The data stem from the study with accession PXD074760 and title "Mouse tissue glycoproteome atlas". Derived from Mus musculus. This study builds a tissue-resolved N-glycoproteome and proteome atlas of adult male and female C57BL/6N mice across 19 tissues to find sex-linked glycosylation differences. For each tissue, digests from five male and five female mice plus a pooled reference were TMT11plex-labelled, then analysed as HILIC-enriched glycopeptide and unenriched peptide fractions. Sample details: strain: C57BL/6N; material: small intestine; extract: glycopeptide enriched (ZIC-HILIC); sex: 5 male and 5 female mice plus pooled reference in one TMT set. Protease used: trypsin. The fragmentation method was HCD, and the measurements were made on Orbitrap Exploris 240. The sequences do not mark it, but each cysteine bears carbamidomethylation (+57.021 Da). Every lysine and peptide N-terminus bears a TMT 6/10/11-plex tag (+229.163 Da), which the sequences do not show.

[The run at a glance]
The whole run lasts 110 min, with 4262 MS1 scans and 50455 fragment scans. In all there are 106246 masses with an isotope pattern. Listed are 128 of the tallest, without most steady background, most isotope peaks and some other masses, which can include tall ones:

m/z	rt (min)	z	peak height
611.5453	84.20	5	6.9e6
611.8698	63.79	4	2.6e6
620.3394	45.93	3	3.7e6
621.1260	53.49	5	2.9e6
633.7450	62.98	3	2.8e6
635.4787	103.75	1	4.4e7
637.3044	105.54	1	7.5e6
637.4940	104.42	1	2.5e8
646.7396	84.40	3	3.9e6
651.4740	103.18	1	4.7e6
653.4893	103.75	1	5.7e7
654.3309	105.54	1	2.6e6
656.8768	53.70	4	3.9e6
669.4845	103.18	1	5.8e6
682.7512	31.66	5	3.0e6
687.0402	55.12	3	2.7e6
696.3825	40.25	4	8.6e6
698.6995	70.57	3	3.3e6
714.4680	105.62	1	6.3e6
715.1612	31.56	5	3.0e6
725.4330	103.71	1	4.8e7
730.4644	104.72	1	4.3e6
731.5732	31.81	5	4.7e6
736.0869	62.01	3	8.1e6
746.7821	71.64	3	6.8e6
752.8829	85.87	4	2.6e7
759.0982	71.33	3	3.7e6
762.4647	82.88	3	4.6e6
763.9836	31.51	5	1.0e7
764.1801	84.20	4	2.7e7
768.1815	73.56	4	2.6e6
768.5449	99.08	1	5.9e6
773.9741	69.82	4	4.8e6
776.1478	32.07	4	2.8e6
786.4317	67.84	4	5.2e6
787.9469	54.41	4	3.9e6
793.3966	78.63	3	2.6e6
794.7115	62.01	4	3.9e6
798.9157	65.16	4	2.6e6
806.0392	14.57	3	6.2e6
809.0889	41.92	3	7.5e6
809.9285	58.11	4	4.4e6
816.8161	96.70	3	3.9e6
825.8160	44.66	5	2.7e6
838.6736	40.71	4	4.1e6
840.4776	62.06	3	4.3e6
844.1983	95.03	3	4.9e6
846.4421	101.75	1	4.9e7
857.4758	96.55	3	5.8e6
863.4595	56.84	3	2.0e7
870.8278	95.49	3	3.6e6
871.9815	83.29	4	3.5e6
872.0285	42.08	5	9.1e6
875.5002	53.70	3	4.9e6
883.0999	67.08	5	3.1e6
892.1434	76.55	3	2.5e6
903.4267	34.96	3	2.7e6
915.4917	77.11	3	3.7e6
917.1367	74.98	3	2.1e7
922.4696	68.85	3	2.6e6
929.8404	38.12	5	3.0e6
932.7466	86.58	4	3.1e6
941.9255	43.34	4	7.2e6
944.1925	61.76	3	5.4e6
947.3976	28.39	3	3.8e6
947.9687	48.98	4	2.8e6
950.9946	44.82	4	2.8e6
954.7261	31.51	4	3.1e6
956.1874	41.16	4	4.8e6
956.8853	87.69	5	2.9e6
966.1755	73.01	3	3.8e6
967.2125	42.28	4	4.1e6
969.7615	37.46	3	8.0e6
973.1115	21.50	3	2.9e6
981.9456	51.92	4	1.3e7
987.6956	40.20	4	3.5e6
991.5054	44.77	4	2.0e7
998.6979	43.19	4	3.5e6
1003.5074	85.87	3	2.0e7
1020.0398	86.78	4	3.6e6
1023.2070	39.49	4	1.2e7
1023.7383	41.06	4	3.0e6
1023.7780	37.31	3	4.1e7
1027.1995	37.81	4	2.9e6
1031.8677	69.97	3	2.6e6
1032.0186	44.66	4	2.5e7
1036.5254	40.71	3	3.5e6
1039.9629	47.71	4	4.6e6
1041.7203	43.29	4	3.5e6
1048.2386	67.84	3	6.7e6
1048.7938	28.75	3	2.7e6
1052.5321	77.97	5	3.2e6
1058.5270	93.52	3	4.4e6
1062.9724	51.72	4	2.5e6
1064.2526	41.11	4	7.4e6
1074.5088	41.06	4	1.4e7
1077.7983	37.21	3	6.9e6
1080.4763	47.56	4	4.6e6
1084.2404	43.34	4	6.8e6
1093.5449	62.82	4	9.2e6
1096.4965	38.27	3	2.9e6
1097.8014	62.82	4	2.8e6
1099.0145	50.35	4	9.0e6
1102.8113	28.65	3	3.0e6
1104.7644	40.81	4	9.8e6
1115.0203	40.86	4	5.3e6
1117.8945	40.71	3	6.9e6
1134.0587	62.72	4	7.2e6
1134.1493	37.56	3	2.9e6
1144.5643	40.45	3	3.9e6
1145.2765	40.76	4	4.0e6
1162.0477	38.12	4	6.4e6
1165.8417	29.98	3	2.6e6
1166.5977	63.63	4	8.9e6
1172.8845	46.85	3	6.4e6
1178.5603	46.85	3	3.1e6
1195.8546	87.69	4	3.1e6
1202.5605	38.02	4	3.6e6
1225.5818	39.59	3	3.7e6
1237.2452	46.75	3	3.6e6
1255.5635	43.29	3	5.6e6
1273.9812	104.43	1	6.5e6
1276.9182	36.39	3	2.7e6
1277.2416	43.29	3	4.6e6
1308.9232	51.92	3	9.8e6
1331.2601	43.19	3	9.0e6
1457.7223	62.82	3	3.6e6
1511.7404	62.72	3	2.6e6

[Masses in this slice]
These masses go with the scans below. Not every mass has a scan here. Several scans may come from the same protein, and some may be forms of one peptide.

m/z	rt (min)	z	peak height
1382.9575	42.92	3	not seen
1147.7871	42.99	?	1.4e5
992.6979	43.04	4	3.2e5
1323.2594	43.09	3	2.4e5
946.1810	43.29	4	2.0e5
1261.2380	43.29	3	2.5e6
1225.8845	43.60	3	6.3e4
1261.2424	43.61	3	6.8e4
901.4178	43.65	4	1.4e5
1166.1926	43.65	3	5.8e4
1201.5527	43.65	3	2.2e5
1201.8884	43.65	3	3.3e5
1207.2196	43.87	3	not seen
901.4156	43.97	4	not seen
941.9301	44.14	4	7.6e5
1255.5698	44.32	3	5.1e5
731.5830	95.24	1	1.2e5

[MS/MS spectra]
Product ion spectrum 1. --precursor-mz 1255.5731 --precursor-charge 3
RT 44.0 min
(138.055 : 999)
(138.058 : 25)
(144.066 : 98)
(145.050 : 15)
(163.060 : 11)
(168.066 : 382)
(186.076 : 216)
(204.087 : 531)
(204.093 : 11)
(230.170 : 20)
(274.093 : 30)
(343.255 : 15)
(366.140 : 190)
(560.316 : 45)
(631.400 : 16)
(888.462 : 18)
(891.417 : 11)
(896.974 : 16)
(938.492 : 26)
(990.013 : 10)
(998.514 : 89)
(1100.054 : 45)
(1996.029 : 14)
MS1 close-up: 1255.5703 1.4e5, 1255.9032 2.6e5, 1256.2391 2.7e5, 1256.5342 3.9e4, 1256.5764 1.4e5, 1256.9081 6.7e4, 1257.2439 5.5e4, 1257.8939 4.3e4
Call: IFQANVSEDAAVGSR plus an N-glycan near 1972 Da; its composition is open
Probability: 90%
Other contenders: nothing close
Ion assignments: 138.055 ox HexNAc fragment, 204.087 ox HexNAc, 168.066 ox HexNAc-2H2O, 186.076 ox HexNAc-H2O, 366.140 ox HexHexNAc, 144.066 ox HexNAc fragment, 998.514 Y1^2, 560.316 y6, 1100.054 Y2^2, 230.170 intact tag, 896.974 Y0^2, 343.255 b1, 1996.029 Y1, 891.417 y9

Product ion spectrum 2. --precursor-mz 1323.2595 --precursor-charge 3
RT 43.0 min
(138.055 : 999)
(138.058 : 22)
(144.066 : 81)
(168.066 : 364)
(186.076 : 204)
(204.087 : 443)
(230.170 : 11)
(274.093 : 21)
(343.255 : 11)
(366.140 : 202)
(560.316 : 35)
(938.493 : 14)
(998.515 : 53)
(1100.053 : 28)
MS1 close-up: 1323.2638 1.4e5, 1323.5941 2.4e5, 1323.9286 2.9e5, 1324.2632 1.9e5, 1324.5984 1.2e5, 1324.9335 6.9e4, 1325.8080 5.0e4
Call: no reliable match

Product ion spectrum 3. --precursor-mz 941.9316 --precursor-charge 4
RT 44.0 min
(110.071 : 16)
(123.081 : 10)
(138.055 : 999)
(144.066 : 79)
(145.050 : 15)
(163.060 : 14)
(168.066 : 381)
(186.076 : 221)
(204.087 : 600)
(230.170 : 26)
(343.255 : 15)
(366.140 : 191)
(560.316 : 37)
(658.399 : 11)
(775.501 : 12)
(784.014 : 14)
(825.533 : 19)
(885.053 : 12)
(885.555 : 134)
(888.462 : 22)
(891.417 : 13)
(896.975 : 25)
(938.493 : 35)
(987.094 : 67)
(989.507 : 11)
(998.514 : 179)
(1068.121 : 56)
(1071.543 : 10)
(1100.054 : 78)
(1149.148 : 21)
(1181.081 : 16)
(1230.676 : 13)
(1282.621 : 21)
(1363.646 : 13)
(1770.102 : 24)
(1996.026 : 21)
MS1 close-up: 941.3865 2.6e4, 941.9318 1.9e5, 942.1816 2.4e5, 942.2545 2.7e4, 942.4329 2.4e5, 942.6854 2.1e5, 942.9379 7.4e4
Call: IFQANVSEDAAVGSR carrying about 1972 Da of N-glycan of unsettled composition
Probability: 90%
Other contenders: nothing close
Ion assignments: 138.055 ox HexNAc fragment, 204.087 ox HexNAc, 168.066 ox HexNAc-2H2O, 186.076 ox HexNAc-H2O, 366.140 ox HexHexNAc, 998.514 Y1^2, 144.066 ox HexNAc fragment, 1100.054 Y2^2, 560.316 y6, 230.170 intact tag, 896.975 Y0^2, 1996.026 Y1, 1181.081 Y3^2, 343.255 b1, 891.417 y9, 1071.543 Y1+Fuc^2

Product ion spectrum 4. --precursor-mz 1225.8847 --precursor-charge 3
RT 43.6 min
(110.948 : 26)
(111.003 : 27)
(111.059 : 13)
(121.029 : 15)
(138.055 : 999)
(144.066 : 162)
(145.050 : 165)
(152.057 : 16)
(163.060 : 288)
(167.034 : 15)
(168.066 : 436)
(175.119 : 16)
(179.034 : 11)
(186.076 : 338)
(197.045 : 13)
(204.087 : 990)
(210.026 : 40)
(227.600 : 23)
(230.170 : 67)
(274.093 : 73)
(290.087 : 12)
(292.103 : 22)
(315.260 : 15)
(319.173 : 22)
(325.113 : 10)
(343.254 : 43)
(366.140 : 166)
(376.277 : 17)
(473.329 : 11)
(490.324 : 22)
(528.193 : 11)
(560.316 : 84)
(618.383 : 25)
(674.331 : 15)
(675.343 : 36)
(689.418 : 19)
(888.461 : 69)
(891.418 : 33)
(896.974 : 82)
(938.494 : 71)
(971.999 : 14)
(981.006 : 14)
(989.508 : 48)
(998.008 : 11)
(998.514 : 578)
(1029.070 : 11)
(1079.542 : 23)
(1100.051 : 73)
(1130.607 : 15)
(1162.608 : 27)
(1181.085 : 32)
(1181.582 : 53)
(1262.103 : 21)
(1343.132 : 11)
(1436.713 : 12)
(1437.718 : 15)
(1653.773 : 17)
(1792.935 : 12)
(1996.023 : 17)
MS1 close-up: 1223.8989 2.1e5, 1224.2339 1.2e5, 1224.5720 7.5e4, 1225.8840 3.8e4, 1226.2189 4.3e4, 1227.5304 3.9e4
Call: IFQANVSEDAAVGSR, glycosylated (about 1882 Da of glycan, composition uncertain), taking the precursor as the M+1 isotope peak
Probability: 90%
Other contenders: nothing close
Ion assignments: 138.055 ox HexNAc fragment, 204.087 ox HexNAc, 998.514 Y1^2, 168.066 ox HexNAc-2H2O, 186.076 ox HexNAc-H2O, 366.140 ox HexHexNAc, 144.066 ox HexNAc fragment, 560.316 y6, 896.974 Y0^2, 274.093 ox NeuAc-H2O, 1100.051 Y2^2, 230.170 intact tag, 1181.582 Y3^2 isotope, 343.254 b1, 675.343 y7, 891.418 y9, 1181.085 Y3^2, 618.383 b3, 490.324 b2, 319.173 y3, 292.103 ox NeuAc, 1262.103 Y4^2, 689.418 b4, 1996.023 Y1, 175.119 y1, 315.260 a1, 1792.935 Y0, 1343.132 Y5^2, 528.193 ox Hex2HexNAc

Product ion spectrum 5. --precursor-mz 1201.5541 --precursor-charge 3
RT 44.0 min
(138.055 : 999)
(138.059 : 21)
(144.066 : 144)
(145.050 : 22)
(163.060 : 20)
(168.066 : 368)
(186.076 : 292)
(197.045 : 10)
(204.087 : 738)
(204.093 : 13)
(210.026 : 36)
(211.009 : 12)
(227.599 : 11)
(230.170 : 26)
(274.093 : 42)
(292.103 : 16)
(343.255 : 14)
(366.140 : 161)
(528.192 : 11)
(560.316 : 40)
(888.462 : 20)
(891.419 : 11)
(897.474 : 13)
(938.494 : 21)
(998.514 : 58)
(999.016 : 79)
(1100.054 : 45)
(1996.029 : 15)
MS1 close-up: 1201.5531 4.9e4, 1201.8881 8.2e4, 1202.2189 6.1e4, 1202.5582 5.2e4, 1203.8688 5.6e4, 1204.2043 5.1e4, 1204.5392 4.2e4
Call: IFQANVSEDAAVGSR, glycosylated (about 1810 Da of glycan, composition uncertain)
Probability: 90%
Other contenders: nothing close
Ion assignments: 138.055 ox HexNAc fragment, 204.087 ox HexNAc, 168.066 ox HexNAc-2H2O, 186.076 ox HexNAc-H2O, 366.140 ox HexHexNAc, 144.066 ox HexNAc fragment, 999.016 Y1^2 isotope, 998.514 Y1^2, 1100.054 Y2^2, 560.316 y6, 230.170 intact tag, 1996.029 Y1, 343.255 b1, 891.419 y9, 528.192 ox Hex2HexNAc

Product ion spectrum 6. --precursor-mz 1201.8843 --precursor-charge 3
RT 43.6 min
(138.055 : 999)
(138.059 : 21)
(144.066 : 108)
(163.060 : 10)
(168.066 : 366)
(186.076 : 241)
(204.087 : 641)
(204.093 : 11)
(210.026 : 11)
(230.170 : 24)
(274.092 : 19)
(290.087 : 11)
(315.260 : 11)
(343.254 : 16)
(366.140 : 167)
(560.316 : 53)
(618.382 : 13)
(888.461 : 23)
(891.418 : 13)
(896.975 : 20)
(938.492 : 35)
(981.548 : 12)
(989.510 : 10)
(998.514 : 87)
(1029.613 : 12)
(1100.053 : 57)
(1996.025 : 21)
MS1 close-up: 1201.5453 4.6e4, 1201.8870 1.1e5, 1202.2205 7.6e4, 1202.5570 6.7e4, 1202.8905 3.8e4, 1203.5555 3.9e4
Call: IFQANVSEDAAVGSR with an N-glycan of about 1810 Da, composition not settled, taking the precursor as the M+1 isotope peak
Probability: 90%
Other contenders: nothing close
Ion assignments: 138.055 ox HexNAc fragment, 204.087 ox HexNAc, 168.066 ox HexNAc-2H2O, 186.076 ox HexNAc-H2O, 366.140 ox HexHexNAc, 144.066 ox HexNAc fragment, 998.514 Y1^2, 1100.053 Y2^2, 560.316 y6, 230.170 intact tag, 1996.025 Y1, 896.975 Y0^2, 343.254 b1, 618.382 b3, 891.418 y9, 315.260 a1

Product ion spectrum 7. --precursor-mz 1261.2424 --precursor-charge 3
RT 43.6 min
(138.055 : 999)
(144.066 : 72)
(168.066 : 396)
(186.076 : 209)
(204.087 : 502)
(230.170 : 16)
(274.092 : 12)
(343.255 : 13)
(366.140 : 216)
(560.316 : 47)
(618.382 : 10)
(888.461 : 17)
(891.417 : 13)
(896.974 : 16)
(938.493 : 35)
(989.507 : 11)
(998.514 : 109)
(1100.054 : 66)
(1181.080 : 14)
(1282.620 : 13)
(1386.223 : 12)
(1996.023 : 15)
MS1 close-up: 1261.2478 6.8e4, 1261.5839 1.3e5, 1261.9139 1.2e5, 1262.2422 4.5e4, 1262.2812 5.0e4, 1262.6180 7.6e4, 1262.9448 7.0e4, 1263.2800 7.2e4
Call: IFQANVSEDAAVGSR carrying about 1988 Da of N-glycan of unsettled composition, taking the precursor as the M+1 isotope peak
Probability: 90%
Other contenders: nothing close
Ion assignments: 138.055 ox HexNAc fragment, 204.087 ox HexNAc, 168.066 ox HexNAc-2H2O, 366.140 ox HexHexNAc, 186.076 ox HexNAc-H2O, 998.514 Y1^2, 144.066 ox HexNAc fragment, 1100.054 Y2^2, 560.316 y6, 230.170 intact tag, 896.974 Y0^2, 1996.023 Y1, 1181.080 Y3^2, 343.255 b1, 891.417 y9, 618.382 b3

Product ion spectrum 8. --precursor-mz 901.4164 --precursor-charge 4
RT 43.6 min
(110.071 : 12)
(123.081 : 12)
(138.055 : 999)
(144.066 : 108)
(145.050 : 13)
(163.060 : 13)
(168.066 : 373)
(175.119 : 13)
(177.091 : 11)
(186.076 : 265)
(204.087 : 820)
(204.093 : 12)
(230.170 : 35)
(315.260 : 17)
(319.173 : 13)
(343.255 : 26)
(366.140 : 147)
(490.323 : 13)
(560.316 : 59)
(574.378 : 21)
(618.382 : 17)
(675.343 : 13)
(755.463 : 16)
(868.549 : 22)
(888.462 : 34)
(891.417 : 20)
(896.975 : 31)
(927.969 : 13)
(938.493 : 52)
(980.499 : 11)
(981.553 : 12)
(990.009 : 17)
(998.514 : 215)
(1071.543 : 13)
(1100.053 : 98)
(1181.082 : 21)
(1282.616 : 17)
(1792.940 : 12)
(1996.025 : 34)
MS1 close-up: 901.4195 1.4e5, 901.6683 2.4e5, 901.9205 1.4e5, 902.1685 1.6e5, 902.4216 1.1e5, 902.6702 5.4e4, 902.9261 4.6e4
Call: IFQANVSEDAAVGSR with an N-glycan of about 1810 Da, composition not settled
Probability: 90%
Other contenders: nothing close
Ion assignments: 138.055 ox HexNAc fragment, 204.087 ox HexNAc, 168.066 ox HexNAc-2H2O, 186.076 ox HexNAc-H2O, 998.514 Y1^2, 366.140 ox HexHexNAc, 144.066 ox HexNAc fragment, 1100.053 Y2^2, 560.316 y6, 230.170 intact tag, 1996.025 Y1, 896.975 Y0^2, 343.255 b1, 1181.082 Y3^2, 891.417 y9, 618.382 b3, 315.260 a1, 319.173 y3, 675.343 y7, 490.323 b2, 175.119 y1, 1071.543 Y1+Fuc^2, 1792.940 Y0

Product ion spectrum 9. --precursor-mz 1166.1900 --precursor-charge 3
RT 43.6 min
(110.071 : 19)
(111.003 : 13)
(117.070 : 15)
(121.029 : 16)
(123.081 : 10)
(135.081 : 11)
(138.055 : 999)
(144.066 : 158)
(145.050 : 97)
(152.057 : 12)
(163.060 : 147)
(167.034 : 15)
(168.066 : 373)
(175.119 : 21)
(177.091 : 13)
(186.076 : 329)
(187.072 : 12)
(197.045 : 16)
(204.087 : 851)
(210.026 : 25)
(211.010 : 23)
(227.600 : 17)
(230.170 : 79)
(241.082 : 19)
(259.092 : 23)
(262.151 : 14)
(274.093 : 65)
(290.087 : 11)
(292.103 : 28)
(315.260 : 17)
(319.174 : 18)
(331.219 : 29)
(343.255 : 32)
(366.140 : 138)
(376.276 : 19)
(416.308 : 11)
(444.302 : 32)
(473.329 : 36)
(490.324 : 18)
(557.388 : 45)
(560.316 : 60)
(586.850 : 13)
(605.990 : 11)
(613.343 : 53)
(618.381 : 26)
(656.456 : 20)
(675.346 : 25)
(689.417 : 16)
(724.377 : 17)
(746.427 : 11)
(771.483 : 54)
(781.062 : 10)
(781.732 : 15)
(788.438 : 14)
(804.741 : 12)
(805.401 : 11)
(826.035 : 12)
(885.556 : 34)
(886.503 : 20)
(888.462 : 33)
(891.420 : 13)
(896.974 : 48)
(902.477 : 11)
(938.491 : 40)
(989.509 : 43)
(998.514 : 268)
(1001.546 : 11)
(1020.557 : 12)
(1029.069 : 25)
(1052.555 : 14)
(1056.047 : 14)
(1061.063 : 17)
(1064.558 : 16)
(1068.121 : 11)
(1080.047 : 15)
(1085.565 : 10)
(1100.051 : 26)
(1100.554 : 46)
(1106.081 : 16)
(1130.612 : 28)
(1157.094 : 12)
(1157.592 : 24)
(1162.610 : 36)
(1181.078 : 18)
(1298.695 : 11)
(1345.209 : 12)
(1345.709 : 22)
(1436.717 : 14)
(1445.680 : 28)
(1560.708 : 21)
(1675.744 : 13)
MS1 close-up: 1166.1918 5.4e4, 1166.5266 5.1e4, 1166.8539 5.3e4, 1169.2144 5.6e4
Call: IFQANVSEDAAVGSR with an N-glycan of about 1703 Da, composition not settled, taking the precursor as the M+1 isotope peak
Probability: 90%
Other contenders: nothing close
Ion assignments: 138.055 ox HexNAc fragment, 204.087 ox HexNAc, 168.066 ox HexNAc-2H2O, 186.076 ox HexNAc-H2O, 998.514 Y1^2, 144.066 ox HexNAc fragment, 366.140 ox HexHexNAc, 230.170 intact tag, 560.316 y6, 896.974 Y0^2, 1100.554 Y2^2 isotope, 343.255 b1, 1100.051 Y2^2, 618.381 b3, 675.346 y7, 175.119 y1, 490.324 b2, 1181.078 Y3^2, 319.174 y3, 315.260 a1, 689.417 b4, 262.151 y2, 891.420 y9, 187.072 int DA

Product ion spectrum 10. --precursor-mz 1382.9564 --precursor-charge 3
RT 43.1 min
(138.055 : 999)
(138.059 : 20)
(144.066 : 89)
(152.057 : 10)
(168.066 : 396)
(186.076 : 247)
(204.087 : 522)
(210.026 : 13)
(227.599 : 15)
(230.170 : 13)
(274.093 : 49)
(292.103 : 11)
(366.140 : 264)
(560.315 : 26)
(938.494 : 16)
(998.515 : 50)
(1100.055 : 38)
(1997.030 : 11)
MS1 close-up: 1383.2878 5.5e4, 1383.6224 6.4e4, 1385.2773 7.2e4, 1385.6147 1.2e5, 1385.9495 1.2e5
Call: no peptide assigned

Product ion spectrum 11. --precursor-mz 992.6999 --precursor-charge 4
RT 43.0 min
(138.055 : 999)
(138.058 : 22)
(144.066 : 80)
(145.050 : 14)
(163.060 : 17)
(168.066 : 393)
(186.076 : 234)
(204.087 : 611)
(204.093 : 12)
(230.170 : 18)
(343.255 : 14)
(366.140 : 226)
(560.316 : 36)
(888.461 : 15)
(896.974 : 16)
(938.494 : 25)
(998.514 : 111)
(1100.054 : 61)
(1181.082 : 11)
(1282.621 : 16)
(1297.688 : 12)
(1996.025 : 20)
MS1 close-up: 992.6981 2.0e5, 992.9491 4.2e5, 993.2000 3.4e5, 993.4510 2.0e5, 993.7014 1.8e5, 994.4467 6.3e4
Call: unidentified

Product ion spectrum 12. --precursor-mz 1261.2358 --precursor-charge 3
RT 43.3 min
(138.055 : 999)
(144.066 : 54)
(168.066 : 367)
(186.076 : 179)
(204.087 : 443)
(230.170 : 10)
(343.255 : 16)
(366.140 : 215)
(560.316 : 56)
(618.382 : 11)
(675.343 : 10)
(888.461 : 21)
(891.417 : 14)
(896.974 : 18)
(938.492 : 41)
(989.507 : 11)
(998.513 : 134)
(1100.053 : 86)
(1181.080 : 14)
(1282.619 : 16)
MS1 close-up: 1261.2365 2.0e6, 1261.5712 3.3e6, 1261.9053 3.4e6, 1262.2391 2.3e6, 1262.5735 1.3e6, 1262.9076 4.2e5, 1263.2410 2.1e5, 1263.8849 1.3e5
Call: IFQANVSEDAAVGSR plus an N-glycan near 1988 Da; its composition is open, taking the precursor as the M+1 isotope peak
Probability: 90%
Other contenders: nothing close
Ion assignments: 138.055 ox HexNAc fragment, 204.087 ox HexNAc, 168.066 ox HexNAc-2H2O, 366.140 ox HexHexNAc, 186.076 ox HexNAc-H2O, 998.513 Y1^2, 1100.053 Y2^2, 560.316 y6, 144.066 ox HexNAc fragment, 896.974 Y0^2, 343.255 b1, 1181.080 Y3^2, 891.417 y9, 618.382 b3, 230.170 intact tag, 675.343 y7

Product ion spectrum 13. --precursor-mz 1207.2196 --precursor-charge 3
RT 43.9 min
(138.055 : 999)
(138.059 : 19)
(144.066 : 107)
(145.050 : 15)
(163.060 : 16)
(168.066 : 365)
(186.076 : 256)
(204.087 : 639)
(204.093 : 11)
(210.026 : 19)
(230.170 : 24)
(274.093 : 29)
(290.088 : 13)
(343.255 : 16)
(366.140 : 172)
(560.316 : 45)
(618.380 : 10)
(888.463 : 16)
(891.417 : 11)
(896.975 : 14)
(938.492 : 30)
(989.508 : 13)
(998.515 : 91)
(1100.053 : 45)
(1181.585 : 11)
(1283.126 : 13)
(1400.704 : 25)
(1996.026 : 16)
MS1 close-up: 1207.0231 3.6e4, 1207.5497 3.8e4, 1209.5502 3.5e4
Call: IFQANVSEDAAVGSR carrying about 1826 Da of N-glycan of unsettled composition, taking the precursor as the M+1 isotope peak
Probability: 90%
Other contenders: nothing close
Ion assignments: 138.055 ox HexNAc fragment, 204.087 ox HexNAc, 168.066 ox HexNAc-2H2O, 186.076 ox HexNAc-H2O, 366.140 ox HexHexNAc, 144.066 ox HexNAc fragment, 998.515 Y1^2, 1100.053 Y2^2, 560.316 y6, 230.170 intact tag, 1996.026 Y1, 343.255 b1, 896.975 Y0^2, 891.417 y9, 618.380 b3

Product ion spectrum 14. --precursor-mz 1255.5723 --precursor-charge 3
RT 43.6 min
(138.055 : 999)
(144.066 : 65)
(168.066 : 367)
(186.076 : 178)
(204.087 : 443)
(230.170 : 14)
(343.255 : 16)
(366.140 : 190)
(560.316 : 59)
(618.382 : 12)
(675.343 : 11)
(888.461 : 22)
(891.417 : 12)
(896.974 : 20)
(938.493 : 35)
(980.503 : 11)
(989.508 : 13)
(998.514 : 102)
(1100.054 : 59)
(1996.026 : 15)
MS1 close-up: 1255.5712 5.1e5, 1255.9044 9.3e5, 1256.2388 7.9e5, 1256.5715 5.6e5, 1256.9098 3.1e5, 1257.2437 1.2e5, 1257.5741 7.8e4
Call: IFQANVSEDAAVGSR plus an N-glycan near 1972 Da; its composition is open
Probability: 90%
Other contenders: nothing close
Ion assignments: 138.055 ox HexNAc fragment, 204.087 ox HexNAc, 168.066 ox HexNAc-2H2O, 366.140 ox HexHexNAc, 186.076 ox HexNAc-H2O, 998.514 Y1^2, 144.066 ox HexNAc fragment, 1100.054 Y2^2, 560.316 y6, 896.974 Y0^2, 343.255 b1, 1996.026 Y1, 230.170 intact tag, 891.417 y9, 618.382 b3, 675.343 y7

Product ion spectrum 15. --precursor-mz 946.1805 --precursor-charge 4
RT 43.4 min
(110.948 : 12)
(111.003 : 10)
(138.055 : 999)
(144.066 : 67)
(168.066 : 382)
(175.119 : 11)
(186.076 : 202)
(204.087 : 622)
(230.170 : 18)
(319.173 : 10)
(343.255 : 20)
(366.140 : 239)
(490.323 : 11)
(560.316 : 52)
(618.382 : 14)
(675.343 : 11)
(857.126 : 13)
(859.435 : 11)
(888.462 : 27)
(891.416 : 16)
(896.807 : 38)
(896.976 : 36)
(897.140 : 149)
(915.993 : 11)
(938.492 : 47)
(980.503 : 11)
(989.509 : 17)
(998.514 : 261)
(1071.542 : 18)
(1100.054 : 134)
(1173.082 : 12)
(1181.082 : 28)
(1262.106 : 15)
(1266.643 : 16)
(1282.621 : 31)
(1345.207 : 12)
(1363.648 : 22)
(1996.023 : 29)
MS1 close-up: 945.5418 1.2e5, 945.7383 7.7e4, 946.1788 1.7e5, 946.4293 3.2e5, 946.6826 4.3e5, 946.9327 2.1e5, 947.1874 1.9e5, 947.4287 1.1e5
Call: IFQANVSEDAAVGSR, glycosylated (about 1988 Da of glycan, composition uncertain), taking the precursor as the M+1 isotope peak
Probability: 90%
Other contenders: nothing close
Ion assignments: 138.055 ox HexNAc fragment, 204.087 ox HexNAc, 168.066 ox HexNAc-2H2O, 998.514 Y1^2, 366.140 ox HexHexNAc, 186.076 ox HexNAc-H2O, 1100.054 Y2^2, 144.066 ox HexNAc fragment, 560.316 y6, 896.976 Y0^2, 1996.023 Y1, 1181.082 Y3^2, 343.255 b1, 230.170 intact tag, 891.416 y9, 1262.106 Y4^2, 618.382 b3, 175.119 y1, 675.343 y7, 490.323 b2, 319.173 y3

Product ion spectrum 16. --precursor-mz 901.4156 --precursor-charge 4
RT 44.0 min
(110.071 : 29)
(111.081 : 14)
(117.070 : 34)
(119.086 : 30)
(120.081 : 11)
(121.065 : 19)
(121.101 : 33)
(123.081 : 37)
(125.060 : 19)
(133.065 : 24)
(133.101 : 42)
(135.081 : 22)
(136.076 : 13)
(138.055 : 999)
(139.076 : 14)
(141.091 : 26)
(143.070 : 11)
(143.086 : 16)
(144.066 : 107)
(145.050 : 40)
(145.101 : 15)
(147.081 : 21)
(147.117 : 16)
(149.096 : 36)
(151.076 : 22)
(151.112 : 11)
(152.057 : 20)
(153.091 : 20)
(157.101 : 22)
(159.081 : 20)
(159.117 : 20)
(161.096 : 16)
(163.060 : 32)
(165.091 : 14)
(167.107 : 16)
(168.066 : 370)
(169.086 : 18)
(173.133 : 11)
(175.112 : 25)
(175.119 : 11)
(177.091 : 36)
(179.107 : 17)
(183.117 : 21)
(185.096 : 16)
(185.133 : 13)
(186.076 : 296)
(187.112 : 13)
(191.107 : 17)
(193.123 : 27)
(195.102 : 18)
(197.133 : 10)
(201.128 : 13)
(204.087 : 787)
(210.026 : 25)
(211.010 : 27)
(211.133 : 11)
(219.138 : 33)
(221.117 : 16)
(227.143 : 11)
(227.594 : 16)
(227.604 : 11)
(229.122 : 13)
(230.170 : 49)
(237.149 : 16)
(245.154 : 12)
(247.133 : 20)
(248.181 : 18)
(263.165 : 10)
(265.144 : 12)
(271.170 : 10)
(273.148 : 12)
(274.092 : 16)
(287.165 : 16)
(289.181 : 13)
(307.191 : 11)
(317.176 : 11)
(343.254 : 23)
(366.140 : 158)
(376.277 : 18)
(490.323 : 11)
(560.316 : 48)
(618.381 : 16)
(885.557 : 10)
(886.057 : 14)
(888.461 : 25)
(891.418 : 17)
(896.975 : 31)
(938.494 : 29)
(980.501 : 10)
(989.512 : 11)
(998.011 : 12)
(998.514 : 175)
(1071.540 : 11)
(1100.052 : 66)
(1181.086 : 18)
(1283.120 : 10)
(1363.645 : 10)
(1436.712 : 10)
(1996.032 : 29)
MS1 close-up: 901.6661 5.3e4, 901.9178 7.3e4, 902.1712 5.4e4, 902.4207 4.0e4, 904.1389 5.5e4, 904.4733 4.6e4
Call: IFQANVSEDAAVGSR, glycosylated (about 1810 Da of glycan, composition uncertain)
Probability: 90%
Other contenders: nothing close
Ion assignments: 138.055 ox HexNAc fragment, 204.087 ox HexNAc, 168.066 ox HexNAc-2H2O, 186.076 ox HexNAc-H2O, 998.514 Y1^2, 366.140 ox HexHexNAc, 144.066 ox HexNAc fragment, 1100.052 Y2^2, 230.170 intact tag, 560.316 y6, 896.975 Y0^2, 1996.032 Y1, 343.254 b1, 1181.086 Y3^2, 891.418 y9, 618.381 b3, 490.323 b2, 175.119 y1, 120.081 imm F, 1071.540 Y1+Fuc^2

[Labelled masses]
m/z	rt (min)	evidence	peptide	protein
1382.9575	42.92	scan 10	unknown	-
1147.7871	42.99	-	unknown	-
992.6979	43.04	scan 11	unknown	-
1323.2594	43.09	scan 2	unknown	-
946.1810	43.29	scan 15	IFQANVSEDAAVGSR plus an N-glycan near 1988 Da; its composition is open, taking the precursor as the M+1 isotope peak	Cdh17
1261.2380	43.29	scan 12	IFQANVSEDAAVGSR carrying about 1988 Da of N-glycan of unsettled composition, taking the precursor as the M+1 isotope peak	Cdh17
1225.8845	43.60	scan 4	IFQANVSEDAAVGSR plus an N-glycan near 1882 Da; its composition is open, taking the precursor as the M+1 isotope peak	Cdh17
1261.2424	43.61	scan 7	IFQANVSEDAAVGSR, glycosylated (about 1988 Da of glycan, composition uncertain), taking the precursor as the M+1 isotope peak	Cdh17
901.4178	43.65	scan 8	IFQANVSEDAAVGSR carrying about 1810 Da of N-glycan of unsettled composition	Cdh17
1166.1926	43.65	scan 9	IFQANVSEDAAVGSR, glycosylated (about 1703 Da of glycan, composition uncertain), taking the precursor as the M+1 isotope peak	Cdh17
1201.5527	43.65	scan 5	IFQANVSEDAAVGSR with an N-glycan of about 1810 Da, composition not settled	Cdh17
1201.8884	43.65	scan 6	IFQANVSEDAAVGSR with an N-glycan of about 1810 Da, composition not settled, taking the precursor as the M+1 isotope peak	Cdh17
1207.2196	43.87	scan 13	IFQANVSEDAAVGSR, glycosylated (about 1826 Da of glycan, composition uncertain), taking the precursor as the M+1 isotope peak	Cdh17
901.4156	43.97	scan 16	IFQANVSEDAAVGSR with an N-glycan of about 1810 Da, composition not settled	Cdh17
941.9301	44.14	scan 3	IFQANVSEDAAVGSR plus an N-glycan near 1972 Da; its composition is open	Cdh17
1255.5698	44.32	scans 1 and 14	IFQANVSEDAAVGSR plus an N-glycan near 1972 Da; its composition is open	Cdh17
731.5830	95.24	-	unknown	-